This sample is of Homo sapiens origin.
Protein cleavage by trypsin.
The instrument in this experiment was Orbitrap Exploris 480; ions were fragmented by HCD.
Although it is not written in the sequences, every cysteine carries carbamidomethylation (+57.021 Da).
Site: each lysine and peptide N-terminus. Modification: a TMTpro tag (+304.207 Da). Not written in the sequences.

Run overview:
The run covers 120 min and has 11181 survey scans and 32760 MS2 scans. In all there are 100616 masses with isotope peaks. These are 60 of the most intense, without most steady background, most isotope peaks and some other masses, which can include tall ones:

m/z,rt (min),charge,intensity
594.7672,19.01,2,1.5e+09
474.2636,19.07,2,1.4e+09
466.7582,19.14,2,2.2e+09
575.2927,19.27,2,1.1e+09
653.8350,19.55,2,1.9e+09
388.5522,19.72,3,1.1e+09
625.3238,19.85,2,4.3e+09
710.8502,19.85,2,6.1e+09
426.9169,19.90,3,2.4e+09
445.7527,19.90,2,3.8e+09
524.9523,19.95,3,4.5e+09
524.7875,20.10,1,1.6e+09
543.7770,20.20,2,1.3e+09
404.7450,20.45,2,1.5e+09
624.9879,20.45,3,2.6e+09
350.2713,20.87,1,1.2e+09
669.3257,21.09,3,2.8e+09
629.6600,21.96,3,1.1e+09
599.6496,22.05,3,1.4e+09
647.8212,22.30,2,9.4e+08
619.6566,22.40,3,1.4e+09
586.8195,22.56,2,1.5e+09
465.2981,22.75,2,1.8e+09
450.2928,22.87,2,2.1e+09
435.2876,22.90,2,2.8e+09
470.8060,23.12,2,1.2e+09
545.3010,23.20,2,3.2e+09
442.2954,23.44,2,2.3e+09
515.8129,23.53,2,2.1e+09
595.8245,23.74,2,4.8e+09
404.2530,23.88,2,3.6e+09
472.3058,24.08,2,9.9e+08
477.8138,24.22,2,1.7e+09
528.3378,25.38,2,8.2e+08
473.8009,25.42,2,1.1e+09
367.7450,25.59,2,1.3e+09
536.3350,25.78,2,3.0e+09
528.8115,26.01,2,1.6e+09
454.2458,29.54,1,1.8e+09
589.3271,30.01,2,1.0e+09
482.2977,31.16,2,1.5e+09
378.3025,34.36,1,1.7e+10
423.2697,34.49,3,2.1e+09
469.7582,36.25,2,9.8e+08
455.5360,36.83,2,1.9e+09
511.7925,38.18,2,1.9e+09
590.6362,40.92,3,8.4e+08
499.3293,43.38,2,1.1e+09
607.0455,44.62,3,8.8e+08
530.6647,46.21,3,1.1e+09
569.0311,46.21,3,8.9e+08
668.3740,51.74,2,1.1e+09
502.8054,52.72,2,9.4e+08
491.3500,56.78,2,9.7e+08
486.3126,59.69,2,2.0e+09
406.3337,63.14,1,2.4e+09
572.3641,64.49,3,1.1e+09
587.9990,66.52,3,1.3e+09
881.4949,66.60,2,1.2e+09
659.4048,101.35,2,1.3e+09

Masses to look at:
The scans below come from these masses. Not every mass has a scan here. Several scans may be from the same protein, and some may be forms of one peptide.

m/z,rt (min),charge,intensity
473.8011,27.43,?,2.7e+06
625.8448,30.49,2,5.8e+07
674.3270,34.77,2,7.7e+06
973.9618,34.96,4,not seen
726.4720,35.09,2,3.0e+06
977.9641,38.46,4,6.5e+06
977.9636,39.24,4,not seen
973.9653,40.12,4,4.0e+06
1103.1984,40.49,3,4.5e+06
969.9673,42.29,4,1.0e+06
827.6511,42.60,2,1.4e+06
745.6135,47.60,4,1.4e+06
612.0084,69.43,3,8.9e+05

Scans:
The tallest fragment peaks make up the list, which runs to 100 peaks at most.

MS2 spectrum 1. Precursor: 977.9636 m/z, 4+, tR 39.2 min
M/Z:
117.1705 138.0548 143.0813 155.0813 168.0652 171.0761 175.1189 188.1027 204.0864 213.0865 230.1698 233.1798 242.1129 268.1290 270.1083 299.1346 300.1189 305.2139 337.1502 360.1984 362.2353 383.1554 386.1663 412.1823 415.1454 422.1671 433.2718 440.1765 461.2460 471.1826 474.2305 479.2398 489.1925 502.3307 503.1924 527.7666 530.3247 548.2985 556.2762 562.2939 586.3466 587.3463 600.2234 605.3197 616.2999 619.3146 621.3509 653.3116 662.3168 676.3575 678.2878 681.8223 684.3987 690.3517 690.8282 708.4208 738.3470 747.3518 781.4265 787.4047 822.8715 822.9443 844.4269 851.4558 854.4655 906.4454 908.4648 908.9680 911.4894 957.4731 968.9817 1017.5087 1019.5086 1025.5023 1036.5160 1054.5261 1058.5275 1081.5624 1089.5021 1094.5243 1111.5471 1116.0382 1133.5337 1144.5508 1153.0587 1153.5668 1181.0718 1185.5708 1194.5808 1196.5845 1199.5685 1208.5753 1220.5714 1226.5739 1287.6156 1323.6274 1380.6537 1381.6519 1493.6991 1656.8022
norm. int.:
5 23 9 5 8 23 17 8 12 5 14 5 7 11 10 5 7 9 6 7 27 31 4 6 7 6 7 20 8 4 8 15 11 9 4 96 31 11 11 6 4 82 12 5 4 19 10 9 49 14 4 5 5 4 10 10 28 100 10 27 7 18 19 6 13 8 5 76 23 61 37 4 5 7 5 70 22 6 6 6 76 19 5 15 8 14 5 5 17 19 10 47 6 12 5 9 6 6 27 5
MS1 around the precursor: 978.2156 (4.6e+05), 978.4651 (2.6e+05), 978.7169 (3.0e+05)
Annotation: none made
Putative peptide: no confident match

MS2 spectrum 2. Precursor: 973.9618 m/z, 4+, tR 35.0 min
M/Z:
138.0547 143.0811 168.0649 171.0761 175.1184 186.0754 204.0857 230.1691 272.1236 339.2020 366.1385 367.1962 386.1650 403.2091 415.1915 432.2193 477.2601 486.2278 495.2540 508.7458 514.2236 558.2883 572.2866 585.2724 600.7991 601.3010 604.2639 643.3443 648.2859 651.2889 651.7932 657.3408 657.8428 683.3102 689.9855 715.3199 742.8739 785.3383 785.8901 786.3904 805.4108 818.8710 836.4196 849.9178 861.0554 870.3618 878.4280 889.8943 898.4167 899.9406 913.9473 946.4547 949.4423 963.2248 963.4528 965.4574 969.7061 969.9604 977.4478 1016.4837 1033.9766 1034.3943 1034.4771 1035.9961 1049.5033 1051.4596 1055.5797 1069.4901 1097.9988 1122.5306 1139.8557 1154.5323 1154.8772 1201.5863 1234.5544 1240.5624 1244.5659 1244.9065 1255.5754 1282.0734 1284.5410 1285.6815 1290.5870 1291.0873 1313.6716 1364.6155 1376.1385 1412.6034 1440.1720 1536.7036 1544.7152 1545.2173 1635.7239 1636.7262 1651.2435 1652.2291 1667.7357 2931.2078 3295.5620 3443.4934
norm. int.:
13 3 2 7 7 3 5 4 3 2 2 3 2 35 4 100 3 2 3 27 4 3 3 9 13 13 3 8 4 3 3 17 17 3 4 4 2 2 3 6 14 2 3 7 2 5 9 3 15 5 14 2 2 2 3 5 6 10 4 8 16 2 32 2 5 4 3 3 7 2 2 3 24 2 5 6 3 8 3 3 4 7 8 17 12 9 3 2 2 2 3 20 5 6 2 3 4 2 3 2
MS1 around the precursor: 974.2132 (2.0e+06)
Annotation:
P[Oxidation]G-CO internal	143.08
P[Oxidation]G internal	171.08
y1	175.12
P[Oxidation]GT internal	272.12
PAGL internal	339.20
P[Oxidation]GPV internal	367.20
P[Oxidation]GSQ internal	386.17
b5(2+)	403.21
y4-NH3	415.19
y4	432.22
b2	477.26
P[Oxidation]GPVGA internal	495.25
y10(2+)	508.75
P[Oxidation]GSQGA internal	514.22
b9(2+)	572.29
b10(2+)	600.80
b10(2+) 13C	601.30
y6	604.26
y13(2+)	651.29
y13(2+) 13C	651.79
b11(2+)	657.34
b11(2+) 13C	657.84
y15(2+)	715.32
b14(2+)	785.89
b5	805.41
b15(2+)	849.92
b16(2+)	878.43
y19-NH3(2+)	889.89
y19(2+)	898.42
b17(2+)	913.95
precursor-NH3(4+)	969.71
precursor-NH3(4+) 13C	969.96
y21(2+)	977.45
y10	1016.48
y22(2+)	1033.98
y22(2+) 13C	1034.48
b20(2+)	1049.50
y23(2+)	1069.49
y24(2+)	1098.00
b35(3+)	1154.53
y28-NH3(2+)	1282.07
y13-NH3	1284.54
a11	1285.68
y28(2+)	1290.59
y28(2+) 13C	1291.09
b11	1313.67
y15-NH3	1412.60
y34(2+)	1544.72
Putative peptide: GDRGDP[Oxidation]GPAGLP[Oxidation]GSQGAP[Oxidation]GTP[Oxidation]GPVGAP[Oxidation]GDAGQRGDP[Oxidation]GSR (35%)

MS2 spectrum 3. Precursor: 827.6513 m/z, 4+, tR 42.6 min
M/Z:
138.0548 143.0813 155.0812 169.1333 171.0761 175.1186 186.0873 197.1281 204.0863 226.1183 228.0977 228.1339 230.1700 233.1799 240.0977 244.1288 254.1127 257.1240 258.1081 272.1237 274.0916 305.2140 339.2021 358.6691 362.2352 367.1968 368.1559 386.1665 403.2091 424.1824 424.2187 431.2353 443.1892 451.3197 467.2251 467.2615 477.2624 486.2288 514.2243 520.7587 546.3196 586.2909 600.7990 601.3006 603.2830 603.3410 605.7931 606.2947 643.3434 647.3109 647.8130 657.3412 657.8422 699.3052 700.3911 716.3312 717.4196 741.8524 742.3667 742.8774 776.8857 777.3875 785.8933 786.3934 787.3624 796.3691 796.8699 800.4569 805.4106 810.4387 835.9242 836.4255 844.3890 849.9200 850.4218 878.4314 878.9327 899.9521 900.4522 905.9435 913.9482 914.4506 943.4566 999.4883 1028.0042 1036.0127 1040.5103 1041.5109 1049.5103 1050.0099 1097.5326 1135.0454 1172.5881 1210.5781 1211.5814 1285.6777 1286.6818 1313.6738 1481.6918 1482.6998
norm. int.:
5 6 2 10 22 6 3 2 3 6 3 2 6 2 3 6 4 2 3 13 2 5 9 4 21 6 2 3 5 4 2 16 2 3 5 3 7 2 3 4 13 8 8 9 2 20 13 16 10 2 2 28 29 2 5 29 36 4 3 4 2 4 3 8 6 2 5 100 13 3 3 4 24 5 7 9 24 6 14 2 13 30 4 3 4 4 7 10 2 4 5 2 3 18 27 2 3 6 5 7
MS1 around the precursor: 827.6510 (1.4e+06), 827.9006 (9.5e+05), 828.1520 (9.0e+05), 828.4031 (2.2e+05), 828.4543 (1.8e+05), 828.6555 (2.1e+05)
Annotation:
y1	175.12
GPA internal	226.12
VGA internal	228.13
P[Oxidation]GS-H2O internal	240.10
P[Oxidation]GT-H2O internal	254.11
QGA internal	257.12
P[Oxidation]GS internal	258.11
P[Oxidation]GT internal	272.12
intact tag	305.21
PAGL internal	339.20
y7(2+)	358.67
b1	362.24
P[Oxidation]GPV internal	367.20
P[Oxidation]GSQ internal	386.17
b5(2+)	403.21
P[Oxidation]GPVG internal	424.22
y4	431.24
P[Oxidation]GSQG internal	443.19
b2	477.26
P[Oxidation]GSQGA internal	514.22
y11(2+)	520.76
b10(2+)	600.80
b10(2+) 13C	601.30
y6	603.28
y13(2+)	605.79
y13(2+) 13C	606.29
y14-H2O(2+)	647.31
y14-H2O(2+) 13C	647.81
b11(2+)	657.34
b11(2+) 13C	657.84
y7-NH3	699.31
y7	716.33
b14(2+)	785.89
y8	787.36
y18-H2O(2+)	796.37
y18-NH3(2+)	796.87
b5	805.41
y9	844.39
b15(2+)	849.92
b15(2+) 13C	850.42
b16(2+)	878.43
b6-H2O	900.45
b17(2+)	913.95
y10	943.46
y11	1040.51
b20(2+)	1049.51
b20(2+) 13C	1050.01
y12	1097.53
y13	1210.58
a11	1285.68
a11 13C	1286.68
b11	1313.67
y16	1481.69
y16 13C	1482.70
Putative peptide: GDRGDP[Oxidation]GPAGLP[Oxidation]GSQGAP[Oxidation]GTP[Oxidation]GPVGAP[Oxidation]GDAGQR (65%)

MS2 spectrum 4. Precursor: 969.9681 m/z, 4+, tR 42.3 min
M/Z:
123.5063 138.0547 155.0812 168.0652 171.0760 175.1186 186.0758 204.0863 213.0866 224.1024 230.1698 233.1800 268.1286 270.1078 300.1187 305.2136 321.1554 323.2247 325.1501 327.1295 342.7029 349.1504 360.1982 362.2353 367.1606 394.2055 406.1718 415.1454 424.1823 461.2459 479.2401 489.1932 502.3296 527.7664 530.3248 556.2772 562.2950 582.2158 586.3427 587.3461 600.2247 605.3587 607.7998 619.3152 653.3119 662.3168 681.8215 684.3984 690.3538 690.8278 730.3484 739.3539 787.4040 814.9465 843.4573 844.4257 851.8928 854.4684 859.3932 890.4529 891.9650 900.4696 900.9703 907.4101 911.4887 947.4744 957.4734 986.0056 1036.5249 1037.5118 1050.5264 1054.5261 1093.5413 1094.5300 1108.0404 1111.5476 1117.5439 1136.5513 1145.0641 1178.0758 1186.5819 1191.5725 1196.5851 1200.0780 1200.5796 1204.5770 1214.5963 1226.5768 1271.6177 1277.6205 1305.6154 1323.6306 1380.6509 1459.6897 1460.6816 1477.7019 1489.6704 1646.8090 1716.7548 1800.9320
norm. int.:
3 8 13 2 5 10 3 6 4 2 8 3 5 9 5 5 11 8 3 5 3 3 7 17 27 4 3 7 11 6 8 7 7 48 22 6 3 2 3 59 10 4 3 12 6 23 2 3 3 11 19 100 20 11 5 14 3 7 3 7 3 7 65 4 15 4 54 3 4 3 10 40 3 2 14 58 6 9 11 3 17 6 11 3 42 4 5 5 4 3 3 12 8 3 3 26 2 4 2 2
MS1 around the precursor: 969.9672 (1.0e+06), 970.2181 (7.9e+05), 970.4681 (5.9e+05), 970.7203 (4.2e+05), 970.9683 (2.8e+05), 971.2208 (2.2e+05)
Annotation:
GP internal	155.08
P[Oxidation]G internal	171.08
y1	175.12
PD internal	213.09
GPP[Oxidation] internal	268.13
GPD internal	270.11
P[Oxidation]GE internal	300.12
intact tag	305.21
GPP[Oxidation]G internal	325.15
GPDG internal	327.13
y3	360.20
b1	362.24
PGPD internal	367.16
y8(2+)	394.21
DP[Oxidation]GE internal	415.15
PGPDG internal	424.18
y4	461.25
y10(2+)	479.24
a3	502.33
y11(2+)	527.77
b3	530.32
y12(2+)	556.28
y5	562.30
b4	587.35
P[Oxidation]GEDGQ internal	600.22
GDK internal	605.36
y6	619.32
y14-H2O(2+)	653.31
y14(2+)	662.32
y15-H2O(2+)	681.82
b5	684.40
y7	690.35
y15(2+)	690.83
y16-H2O(2+)	730.35
y16(2+)	739.35
y8	787.40
b12(2+)	814.95
b13(2+)	843.46
y9	844.43
b7	854.47
P[Oxidation]GDKGD internal	890.45
b14-H2O(2+)	891.97
b14(2+)	900.97
b8	911.49
y10	957.47
b16(2+)	986.01
y11-H2O	1036.52
b17(2+)	1050.53
y11	1054.53
y12-H2O	1093.54
y12-NH3	1094.53
b18(2+)	1108.04
y12	1111.55
b19(2+)	1136.55
b20-H2O(2+)	1191.57
b11	1196.59
b20(2+)	1200.58
y13	1226.58
b22(2+)	1277.62
y14-H2O	1305.62
y14	1323.63
y15	1380.65
y16-H2O	1459.69
b26(2+)	1460.68
y16	1477.70
b14	1800.93
Putative peptide: GPAGPP[Oxidation]GGP[Oxidation]GDKGDP[Oxidation]GEDGQPGPDGPP[Oxidation]GPAGTTGQR (75%)

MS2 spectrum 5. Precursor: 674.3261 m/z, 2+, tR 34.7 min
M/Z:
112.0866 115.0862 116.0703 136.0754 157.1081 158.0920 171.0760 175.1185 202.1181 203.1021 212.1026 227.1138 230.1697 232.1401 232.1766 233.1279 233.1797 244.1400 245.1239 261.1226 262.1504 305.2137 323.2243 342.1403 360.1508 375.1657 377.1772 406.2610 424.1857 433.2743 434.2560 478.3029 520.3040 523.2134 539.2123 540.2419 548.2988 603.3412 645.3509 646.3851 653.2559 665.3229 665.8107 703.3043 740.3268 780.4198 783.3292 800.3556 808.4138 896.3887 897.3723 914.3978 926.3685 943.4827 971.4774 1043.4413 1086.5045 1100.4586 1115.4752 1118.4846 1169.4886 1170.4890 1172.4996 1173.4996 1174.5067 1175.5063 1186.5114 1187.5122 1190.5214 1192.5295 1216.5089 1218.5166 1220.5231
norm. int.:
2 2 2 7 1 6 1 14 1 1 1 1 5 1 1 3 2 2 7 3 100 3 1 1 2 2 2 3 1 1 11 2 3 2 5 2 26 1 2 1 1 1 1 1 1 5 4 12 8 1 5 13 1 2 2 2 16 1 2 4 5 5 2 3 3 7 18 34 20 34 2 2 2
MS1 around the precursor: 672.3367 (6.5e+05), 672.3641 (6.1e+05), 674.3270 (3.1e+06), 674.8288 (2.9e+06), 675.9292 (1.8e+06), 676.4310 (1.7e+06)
Annotation:
imm. R-NH3	112.09
imm. Y	136.08
y1-H2O	157.11
y1-NH3	158.09
y1	175.12
NP internal	212.10
PY-CO internal	233.13
y2-H2O	244.14
y2-NH3	245.12
PY internal	261.12
y2	262.15
intact tag	305.21
y3-NH3	360.15
NPY internal	375.17
y3	377.18
a1	406.26
PYY internal	424.19
b1	434.26
a2	520.30
y4-NH3	523.21
PYYD internal	539.21
y4	540.24
b2	548.30
b3	645.35
precursor-H2O(2+)	665.32
precursor-NH3(2+)	665.81
y5	703.30
a4	780.42
y6-NH3	783.33
y6	800.36
b4	808.41
y7-H2O	896.39
y7-NH3	897.37
y7	914.40
a5	943.48
b5	971.48
b6	1086.50
Putative peptide: ENPYYDSR (99%)

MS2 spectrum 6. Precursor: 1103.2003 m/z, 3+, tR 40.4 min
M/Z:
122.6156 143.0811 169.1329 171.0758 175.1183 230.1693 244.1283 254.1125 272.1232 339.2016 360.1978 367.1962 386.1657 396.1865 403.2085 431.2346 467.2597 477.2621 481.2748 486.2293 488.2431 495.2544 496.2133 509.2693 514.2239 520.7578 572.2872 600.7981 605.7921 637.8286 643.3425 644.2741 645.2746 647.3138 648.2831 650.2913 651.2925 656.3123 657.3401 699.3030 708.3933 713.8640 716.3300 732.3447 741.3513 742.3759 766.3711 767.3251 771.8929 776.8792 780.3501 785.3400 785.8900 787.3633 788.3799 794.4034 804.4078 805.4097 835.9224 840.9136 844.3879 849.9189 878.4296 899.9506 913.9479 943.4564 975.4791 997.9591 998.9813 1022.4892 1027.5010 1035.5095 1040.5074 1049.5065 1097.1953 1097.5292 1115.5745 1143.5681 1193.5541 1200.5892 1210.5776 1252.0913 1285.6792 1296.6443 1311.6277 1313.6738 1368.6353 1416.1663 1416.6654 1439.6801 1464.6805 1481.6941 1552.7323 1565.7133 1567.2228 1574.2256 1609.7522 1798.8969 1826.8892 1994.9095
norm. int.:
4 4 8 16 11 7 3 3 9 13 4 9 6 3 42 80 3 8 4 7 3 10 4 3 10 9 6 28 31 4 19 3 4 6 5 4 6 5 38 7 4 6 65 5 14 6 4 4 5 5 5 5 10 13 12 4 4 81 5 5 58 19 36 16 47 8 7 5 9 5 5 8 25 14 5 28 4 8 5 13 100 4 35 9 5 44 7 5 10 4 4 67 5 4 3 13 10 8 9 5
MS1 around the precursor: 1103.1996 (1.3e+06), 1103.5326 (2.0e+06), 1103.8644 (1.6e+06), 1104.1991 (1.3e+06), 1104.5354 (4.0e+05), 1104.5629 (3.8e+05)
Annotation:
P[Oxidation]G-CO internal	143.08
P[Oxidation]G internal	171.08
y1	175.12
P[Oxidation]GT-H2O internal	254.11
P[Oxidation]GT internal	272.12
PAGL internal	339.20
y3	360.20
P[Oxidation]GPV internal	367.20
P[Oxidation]GSQ internal	386.17
P[Oxidation]GPAG internal	396.19
b5(2+)	403.21
y4	431.23
b2	477.26
b7(2+)	488.24
P[Oxidation]GPVGA internal	495.25
P[Oxidation]GPAGL internal	509.27
P[Oxidation]GSQGA internal	514.22
y11(2+)	520.76
b9(2+)	572.29
b10(2+)	600.80
y13(2+)	605.79
y14-H2O(2+)	647.31
y14(2+)	656.31
b11(2+)	657.34
y7-NH3	699.30
b12(2+)	713.86
y7	716.33
y16-H2O(2+)	732.34
y16(2+)	741.35
b13(2+)	742.38
b14(2+)	785.89
y8	787.36
b5-NH3	788.38
b5	805.41
b15-H2O(2+)	840.91
y9	844.39
b15(2+)	849.92
b16(2+)	878.43
b17(2+)	913.95
y10	943.46
b7	975.48
y22(2+)	997.96
b19(2+)	998.98
y11-H2O	1022.49
y11	1040.51
b20(2+)	1049.51
precursor-H2O(3+)	1097.20
y12	1097.53
a9	1115.57
b9	1143.57
y13-NH3	1193.55
b10	1200.59
y13	1210.58
y28(2+)	1252.09
a11	1285.68
y14	1311.63
b11	1313.67
y15	1368.64
y31(2+)	1416.17
y31(2+) 13C	1416.67
y16	1481.69
y17	1552.73
b32(2+)	1567.22
y18	1609.75
a17	1798.90
b17	1826.89
y22	1994.91
Putative peptide: GDRGDP[Oxidation]GPAGLP[Oxidation]GSQGAP[Oxidation]GTP[Oxidation]GPVGAP[Oxidation]GDAGQR (75%)

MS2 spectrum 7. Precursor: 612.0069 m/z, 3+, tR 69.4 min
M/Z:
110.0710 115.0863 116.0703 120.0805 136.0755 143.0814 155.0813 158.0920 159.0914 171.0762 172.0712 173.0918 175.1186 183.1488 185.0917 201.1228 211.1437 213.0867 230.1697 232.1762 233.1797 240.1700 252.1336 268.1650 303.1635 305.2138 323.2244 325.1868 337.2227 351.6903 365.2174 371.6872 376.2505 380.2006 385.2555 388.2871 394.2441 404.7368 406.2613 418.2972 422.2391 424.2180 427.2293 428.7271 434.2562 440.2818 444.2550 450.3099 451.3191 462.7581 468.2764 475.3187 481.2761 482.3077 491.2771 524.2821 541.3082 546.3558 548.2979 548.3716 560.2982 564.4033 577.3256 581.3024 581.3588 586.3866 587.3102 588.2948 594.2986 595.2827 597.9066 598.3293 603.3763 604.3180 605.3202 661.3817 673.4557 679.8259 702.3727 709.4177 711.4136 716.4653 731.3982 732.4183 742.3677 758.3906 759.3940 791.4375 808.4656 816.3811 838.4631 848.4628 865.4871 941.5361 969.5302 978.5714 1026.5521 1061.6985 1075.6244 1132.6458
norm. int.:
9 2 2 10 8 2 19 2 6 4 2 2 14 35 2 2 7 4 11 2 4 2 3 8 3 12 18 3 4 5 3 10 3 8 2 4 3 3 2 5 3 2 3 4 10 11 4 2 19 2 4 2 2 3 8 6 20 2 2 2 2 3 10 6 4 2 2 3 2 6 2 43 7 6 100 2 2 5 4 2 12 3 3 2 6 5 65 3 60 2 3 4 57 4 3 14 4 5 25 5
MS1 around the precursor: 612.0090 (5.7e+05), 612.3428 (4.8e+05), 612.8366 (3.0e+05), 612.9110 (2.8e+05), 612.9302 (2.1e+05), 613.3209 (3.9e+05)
Annotation:
P[Oxidation]G-CO internal	143.08
PG internal	155.08
y1-NH3	158.09
P[Oxidation]G internal	171.08
GN internal	172.07
y1	175.12
PL-CO internal	183.15
PL internal	211.14
PGP internal	252.13
GPL internal	268.17
intact tag	305.21
GPLG internal	325.19
PGPL internal	365.22
y8(2+)	404.74
a1	406.26
PGPLG internal	422.24
y4-NH3	427.23
b1	434.26
y4	444.26
y10-NH3(2+)	481.28
b2	491.28
y5-NH3	524.28
y5	541.31
a3	577.33
y6-NH3	581.30
b3-H2O	587.31
b3-NH3	588.29
y6	598.33
b3	605.32
b4	702.37
y7	711.41
a5	731.40
b5-NH3	742.37
b5	759.39
y8-NH3	791.44
y8	808.47
y9-NH3	848.46
y9	865.49
a7	941.54
b7	969.53
y10	978.57
b8	1026.55
y11	1075.62
y12	1132.65
Putative peptide: EGNPGPLGPIGPP[Oxidation]GVR (70%)

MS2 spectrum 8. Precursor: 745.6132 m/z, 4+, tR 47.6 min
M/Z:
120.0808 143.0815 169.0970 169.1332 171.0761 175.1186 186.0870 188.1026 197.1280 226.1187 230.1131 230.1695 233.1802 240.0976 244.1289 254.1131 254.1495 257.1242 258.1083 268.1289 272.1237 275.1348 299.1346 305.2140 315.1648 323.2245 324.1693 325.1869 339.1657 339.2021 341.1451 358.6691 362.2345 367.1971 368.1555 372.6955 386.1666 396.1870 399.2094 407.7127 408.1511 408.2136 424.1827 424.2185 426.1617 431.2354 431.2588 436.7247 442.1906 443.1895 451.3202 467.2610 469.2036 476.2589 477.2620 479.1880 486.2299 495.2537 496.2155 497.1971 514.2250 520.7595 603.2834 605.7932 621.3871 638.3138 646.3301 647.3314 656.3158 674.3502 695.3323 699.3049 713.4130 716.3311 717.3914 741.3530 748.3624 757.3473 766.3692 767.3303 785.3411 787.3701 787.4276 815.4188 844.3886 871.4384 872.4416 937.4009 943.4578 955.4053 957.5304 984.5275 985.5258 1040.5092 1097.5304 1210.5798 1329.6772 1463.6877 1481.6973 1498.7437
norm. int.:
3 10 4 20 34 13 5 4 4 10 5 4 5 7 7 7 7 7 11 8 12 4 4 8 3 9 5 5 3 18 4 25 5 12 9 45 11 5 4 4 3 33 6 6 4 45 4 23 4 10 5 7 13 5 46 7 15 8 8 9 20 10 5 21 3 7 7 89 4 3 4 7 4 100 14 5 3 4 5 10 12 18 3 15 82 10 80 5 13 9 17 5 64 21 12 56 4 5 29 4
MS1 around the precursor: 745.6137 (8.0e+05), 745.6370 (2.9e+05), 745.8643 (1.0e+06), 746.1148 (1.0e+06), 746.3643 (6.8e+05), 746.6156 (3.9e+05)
Annotation:
P[Oxidation]G-CO internal	143.08
PA internal	169.10
PV-CO internal	169.13
P[Oxidation]G internal	171.08
y1	175.12
QG internal	186.09
PV internal	197.13
GPA internal	226.12
P[Oxidation]GS-H2O internal	240.10
P[Oxidation]GT-H2O internal	254.11
GPV internal	254.15
QGA internal	257.12
P[Oxidation]GS internal	258.11
P[Oxidation]GP internal	268.13
P[Oxidation]GT internal	272.12
GAP[Oxidation]G internal	299.13
intact tag	305.21
PVGA internal	325.19
P[Oxidation]GPA internal	339.17
PAGL internal	339.20
y7(2+)	358.67
b1	362.23
P[Oxidation]GPV internal	367.20
P[Oxidation]GSQ internal	386.17
P[Oxidation]GPAG internal	396.19
P[Oxidation]GPVG internal	424.22
y4	431.24
P[Oxidation]GTP[Oxidation]G internal	442.19
P[Oxidation]GSQG internal	443.19
b2	477.26
P[Oxidation]GPVGA internal	495.25
P[Oxidation]GSQGA internal	514.23
y11(2+)	520.76
y6	603.28
y13(2+)	605.79
b4	647.33
y14(2+)	656.32
y7-NH3	699.30
y7	716.33
y16(2+)	741.35
y8	787.37
a6	787.43
b6	815.42
y9	844.39
b7	872.44
y10	943.46
a8	957.53
b8	985.53
y11	1040.51
y12	1097.53
y13	1210.58
y16-H2O	1463.69
y16	1481.70
b14	1498.74
Putative peptide: GDP[Oxidation]GPAGLP[Oxidation]GSQGAP[Oxidation]GTP[Oxidation]GPVGAP[Oxidation]GDAGQR (75%)

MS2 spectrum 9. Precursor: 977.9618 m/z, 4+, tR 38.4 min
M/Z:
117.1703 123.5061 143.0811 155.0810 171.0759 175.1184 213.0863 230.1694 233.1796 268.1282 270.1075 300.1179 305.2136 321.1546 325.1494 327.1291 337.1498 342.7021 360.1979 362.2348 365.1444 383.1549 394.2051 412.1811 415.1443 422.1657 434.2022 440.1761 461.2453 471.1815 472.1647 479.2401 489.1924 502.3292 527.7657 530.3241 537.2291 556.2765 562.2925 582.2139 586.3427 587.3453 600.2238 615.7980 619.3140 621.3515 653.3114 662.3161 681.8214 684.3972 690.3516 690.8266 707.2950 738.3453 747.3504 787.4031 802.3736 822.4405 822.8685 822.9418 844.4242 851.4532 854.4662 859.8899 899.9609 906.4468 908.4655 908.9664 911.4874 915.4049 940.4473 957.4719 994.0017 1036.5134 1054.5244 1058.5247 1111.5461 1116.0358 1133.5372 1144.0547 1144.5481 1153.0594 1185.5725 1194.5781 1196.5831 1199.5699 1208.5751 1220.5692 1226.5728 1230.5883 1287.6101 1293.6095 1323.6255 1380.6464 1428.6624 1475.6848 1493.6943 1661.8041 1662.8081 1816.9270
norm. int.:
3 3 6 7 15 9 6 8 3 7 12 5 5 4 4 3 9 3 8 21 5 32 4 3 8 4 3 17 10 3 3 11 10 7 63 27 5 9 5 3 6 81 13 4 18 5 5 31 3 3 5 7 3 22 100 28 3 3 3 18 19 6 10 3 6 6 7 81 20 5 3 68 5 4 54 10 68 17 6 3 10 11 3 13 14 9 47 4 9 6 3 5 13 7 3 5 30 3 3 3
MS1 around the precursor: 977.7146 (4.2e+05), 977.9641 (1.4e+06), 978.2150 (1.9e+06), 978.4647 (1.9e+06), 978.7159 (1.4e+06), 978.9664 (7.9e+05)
Annotation: none made
Putative peptide: unidentified

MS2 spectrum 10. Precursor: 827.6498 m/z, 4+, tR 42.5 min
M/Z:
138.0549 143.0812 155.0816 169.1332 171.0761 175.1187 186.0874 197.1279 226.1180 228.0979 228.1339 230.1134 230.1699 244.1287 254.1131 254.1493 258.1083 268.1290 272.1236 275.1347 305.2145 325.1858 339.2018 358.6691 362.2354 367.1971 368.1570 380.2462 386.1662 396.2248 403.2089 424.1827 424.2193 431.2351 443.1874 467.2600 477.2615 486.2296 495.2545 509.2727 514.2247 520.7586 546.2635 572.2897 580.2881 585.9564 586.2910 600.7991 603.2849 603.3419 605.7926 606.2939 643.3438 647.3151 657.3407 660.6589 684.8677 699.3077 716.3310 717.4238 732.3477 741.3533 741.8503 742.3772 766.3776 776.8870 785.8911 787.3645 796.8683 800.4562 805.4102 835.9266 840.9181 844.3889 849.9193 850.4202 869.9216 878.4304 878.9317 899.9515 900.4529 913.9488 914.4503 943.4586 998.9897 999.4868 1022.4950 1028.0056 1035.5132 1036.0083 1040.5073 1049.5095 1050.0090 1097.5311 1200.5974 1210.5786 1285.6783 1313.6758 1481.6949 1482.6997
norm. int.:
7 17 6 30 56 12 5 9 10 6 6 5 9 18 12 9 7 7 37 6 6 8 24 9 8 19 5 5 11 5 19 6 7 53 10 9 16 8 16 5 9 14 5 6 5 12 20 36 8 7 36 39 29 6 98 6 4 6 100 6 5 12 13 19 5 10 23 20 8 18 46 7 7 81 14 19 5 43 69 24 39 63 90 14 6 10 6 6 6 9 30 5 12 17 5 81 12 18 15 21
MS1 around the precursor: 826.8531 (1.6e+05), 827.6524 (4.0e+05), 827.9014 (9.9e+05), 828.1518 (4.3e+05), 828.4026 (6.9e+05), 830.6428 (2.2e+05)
Annotation:
P[Oxidation]G-CO internal	143.08
GP internal	155.08
PV-CO internal	169.13
P[Oxidation]G internal	171.08
y1	175.12
QG internal	186.09
PV internal	197.13
GPA internal	226.12
VGA internal	228.13
P[Oxidation]GT-H2O internal	254.11
GPV internal	254.15
P[Oxidation]GS internal	258.11
P[Oxidation]GP internal	268.13
P[Oxidation]GT internal	272.12
intact tag	305.21
PVGA internal	325.19
PAGL internal	339.20
y7(2+)	358.67
b1	362.24
P[Oxidation]GPV internal	367.20
P[Oxidation]GSQ internal	386.17
b5(2+)	403.21
P[Oxidation]GPVG internal	424.22
y4	431.24
P[Oxidation]GSQG internal	443.19
b2	477.26
P[Oxidation]GPVGA internal	495.25
P[Oxidation]GPAGL internal	509.27
P[Oxidation]GSQGA internal	514.22
y11(2+)	520.76
y5	546.26
b9(2+)	572.29
b10(2+)	600.80
y6	603.28
y13(2+)	605.79
y13(2+) 13C	606.29
y14-H2O(2+)	647.32
b11(2+)	657.34
y7-NH3	699.31
y7	716.33
y16-H2O(2+)	732.35
y16(2+)	741.35
y16(2+) 13C	741.85
b13(2+)	742.38
b14-H2O(2+)	776.89
b14(2+)	785.89
y8	787.36
y18-NH3(2+)	796.87
b5	805.41
b15-H2O(2+)	840.92
y9	844.39
b15(2+)	849.92
b15(2+) 13C	850.42
b16-NH3(2+)	869.92
b16(2+)	878.43
b16(2+) 13C	878.93
b6-H2O	900.45
b17(2+)	913.95
b17(2+) 13C	914.45
y10	943.46
b19(2+)	998.99
b19(2+) 13C	999.49
y11-H2O	1022.50
y11	1040.51
b20(2+)	1049.51
b20(2+) 13C	1050.01
y12	1097.53
b10	1200.60
y13	1210.58
a11	1285.68
b11	1313.68
y16	1481.69
y16 13C	1482.70
Putative peptide: GDRGDP[Oxidation]GPAGLP[Oxidation]GSQGAP[Oxidation]GTP[Oxidation]GPVGAP[Oxidation]GDAGQR (65%)

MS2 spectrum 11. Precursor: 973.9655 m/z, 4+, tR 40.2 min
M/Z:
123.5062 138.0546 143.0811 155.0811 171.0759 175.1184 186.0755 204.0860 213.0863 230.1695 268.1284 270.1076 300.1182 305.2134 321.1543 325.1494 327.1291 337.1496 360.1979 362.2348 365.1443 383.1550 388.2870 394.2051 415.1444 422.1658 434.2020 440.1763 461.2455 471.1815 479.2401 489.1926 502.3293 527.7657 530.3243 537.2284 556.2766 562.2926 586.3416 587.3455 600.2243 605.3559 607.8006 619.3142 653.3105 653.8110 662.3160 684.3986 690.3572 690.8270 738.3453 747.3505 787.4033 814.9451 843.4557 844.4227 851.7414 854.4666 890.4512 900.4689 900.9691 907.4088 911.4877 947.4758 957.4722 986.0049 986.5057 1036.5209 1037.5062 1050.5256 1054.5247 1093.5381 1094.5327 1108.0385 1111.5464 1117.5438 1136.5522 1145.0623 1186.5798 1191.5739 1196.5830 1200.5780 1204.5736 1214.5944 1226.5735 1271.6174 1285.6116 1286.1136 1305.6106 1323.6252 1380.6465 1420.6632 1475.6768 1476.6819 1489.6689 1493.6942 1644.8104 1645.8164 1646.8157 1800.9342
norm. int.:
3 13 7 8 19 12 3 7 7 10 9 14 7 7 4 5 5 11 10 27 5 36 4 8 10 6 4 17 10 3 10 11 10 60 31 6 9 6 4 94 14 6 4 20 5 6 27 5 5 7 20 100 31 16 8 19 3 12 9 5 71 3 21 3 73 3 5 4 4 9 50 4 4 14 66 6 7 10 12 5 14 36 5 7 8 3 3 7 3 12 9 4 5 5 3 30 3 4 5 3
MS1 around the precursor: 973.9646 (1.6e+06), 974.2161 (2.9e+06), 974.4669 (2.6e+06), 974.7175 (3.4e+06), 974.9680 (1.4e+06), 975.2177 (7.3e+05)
Annotation:
P[Oxidation]G-CO internal	143.08
GP internal	155.08
P[Oxidation]G internal	171.08
y1	175.12
PD internal	213.09
GPP[Oxidation] internal	268.13
GPD internal	270.11
P[Oxidation]GE internal	300.12
intact tag	305.21
GPP[Oxidation]G internal	325.15
GPDG internal	327.13
y3	360.20
b1	362.23
P[Oxidation]GPD internal	383.16
y8(2+)	394.21
DP[Oxidation]GE internal	415.14
P[Oxidation]GPDG internal	440.18
y4	461.25
y10(2+)	479.24
a3	502.33
y11(2+)	527.77
b3	530.32
P[Oxidation]GPDGP internal	537.23
y12(2+)	556.28
y5	562.29
b4	587.35
P[Oxidation]GEDGQ internal	600.22
GDK internal	605.36
y6	619.31
y14-H2O(2+)	653.31
y14-H2O(2+) 13C	653.81
y14(2+)	662.32
b5	684.40
y7	690.36
y15(2+)	690.83
y16-H2O(2+)	738.35
y16(2+)	747.35
y8	787.40
b12(2+)	814.95
b13(2+)	843.46
y9	844.42
b7	854.47
P[Oxidation]GDKGD internal	890.45
b14(2+)	900.97
b8	911.49
y10	957.47
b16(2+)	986.00
b16(2+) 13C	986.51
y11-H2O	1036.52
y11-NH3	1037.51
b17(2+)	1050.53
y11	1054.52
y12-H2O	1093.54
y12-H2O 13C	1094.53
b18(2+)	1108.04
y12	1111.55
b19(2+)	1136.55
b20-H2O(2+)	1191.57
b11	1196.58
b20(2+)	1200.58
y13	1226.57
b22(2+)	1285.61
b22(2+) 13C	1286.11
y14-H2O	1305.61
y14	1323.63
y15	1380.65
y16-H2O	1475.68
y16-H2O 13C	1476.68
y16	1493.69
b14	1800.93
Putative peptide: GPAGPP[Oxidation]GGP[Oxidation]GDKGDP[Oxidation]GEDGQP[Oxidation]GPDGPP[Oxidation]GPAGTTGQR (75%)

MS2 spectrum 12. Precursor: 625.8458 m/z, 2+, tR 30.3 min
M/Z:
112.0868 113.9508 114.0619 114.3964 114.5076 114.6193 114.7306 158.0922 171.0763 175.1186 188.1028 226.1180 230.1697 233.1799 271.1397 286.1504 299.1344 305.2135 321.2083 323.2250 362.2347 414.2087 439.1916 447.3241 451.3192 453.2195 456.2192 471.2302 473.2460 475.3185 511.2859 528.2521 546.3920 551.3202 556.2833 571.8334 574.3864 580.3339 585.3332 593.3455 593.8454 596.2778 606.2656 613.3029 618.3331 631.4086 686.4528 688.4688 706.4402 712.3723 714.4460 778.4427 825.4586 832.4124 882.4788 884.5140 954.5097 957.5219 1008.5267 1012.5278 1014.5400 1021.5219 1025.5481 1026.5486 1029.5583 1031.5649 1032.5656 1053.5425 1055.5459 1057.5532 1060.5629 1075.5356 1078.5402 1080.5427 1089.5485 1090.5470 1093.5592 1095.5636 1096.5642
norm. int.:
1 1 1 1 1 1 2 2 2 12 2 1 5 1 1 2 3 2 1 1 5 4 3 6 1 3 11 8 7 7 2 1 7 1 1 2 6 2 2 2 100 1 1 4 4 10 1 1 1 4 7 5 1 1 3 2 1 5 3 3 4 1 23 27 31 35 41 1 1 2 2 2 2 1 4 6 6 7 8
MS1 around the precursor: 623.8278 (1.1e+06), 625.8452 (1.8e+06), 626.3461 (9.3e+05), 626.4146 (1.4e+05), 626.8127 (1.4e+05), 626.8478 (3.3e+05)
Annotation:
imm. R-NH3	112.09
y1-NH3	158.09
y1	175.12
y2-NH3	286.15
intact tag	305.21
b1	362.23
a2	447.32
y4-NH3	456.22
y4	473.25
b2	475.32
a3	546.39
y5-CH4SO	556.28
b3	574.39
precursor-CH4SO(2+)	593.85
y6-CH4SO	613.30
b4	631.41
y7-CH4SO	712.37
b5-CH4SO	714.45
b5	778.44
y8-CH4SO	825.46
b7-CH4SO	884.51
Putative peptide: GIVGM[Oxidation]P[Oxidation]GQR (70%)

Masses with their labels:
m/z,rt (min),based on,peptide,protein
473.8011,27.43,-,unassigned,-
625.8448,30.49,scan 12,GIVGM[Oxidation]P[Oxidation]GQR (uncertain),"COL5A2, if the peptide is right"
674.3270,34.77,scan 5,ENPYYDSR,CLTC
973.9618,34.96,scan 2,GDRGDP[Oxidation]GPAGLP[Oxidation]GSQGAP[Oxidation]GTP[Oxidation]GPVGAP[Oxidation]GDAGQRGDP[Oxidation]GSR (only a guess),"COL5A2, if the peptide is right"
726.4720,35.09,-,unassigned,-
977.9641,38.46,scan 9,unassigned,-
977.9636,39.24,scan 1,unassigned,-
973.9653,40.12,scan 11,GPAGPP[Oxidation]GGP[Oxidation]GDKGDP[Oxidation]GEDGQP[Oxidation]GPDGPP[Oxidation]GPAGTTGQR (uncertain),"COL5A2, if the peptide is right"
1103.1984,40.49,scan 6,GDRGDP[Oxidation]GPAGLP[Oxidation]GSQGAP[Oxidation]GTP[Oxidation]GPVGAP[Oxidation]GDAGQR (uncertain),"COL5A2, if the peptide is right"
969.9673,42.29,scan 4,GPAGPP[Oxidation]GGP[Oxidation]GDKGDP[Oxidation]GEDGQPGPDGPP[Oxidation]GPAGTTGQR (uncertain),"COL5A2, if the peptide is right"
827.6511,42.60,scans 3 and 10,GDRGDP[Oxidation]GPAGLP[Oxidation]GSQGAP[Oxidation]GTP[Oxidation]GPVGAP[Oxidation]GDAGQR (uncertain),"COL5A2, if the peptide is right"
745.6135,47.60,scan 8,GDP[Oxidation]GPAGLP[Oxidation]GSQGAP[Oxidation]GTP[Oxidation]GPVGAP[Oxidation]GDAGQR (uncertain),"COL5A2, if the peptide is right"
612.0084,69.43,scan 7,EGNPGPLGPIGPP[Oxidation]GVR (uncertain),"COL5A2, if the peptide is right"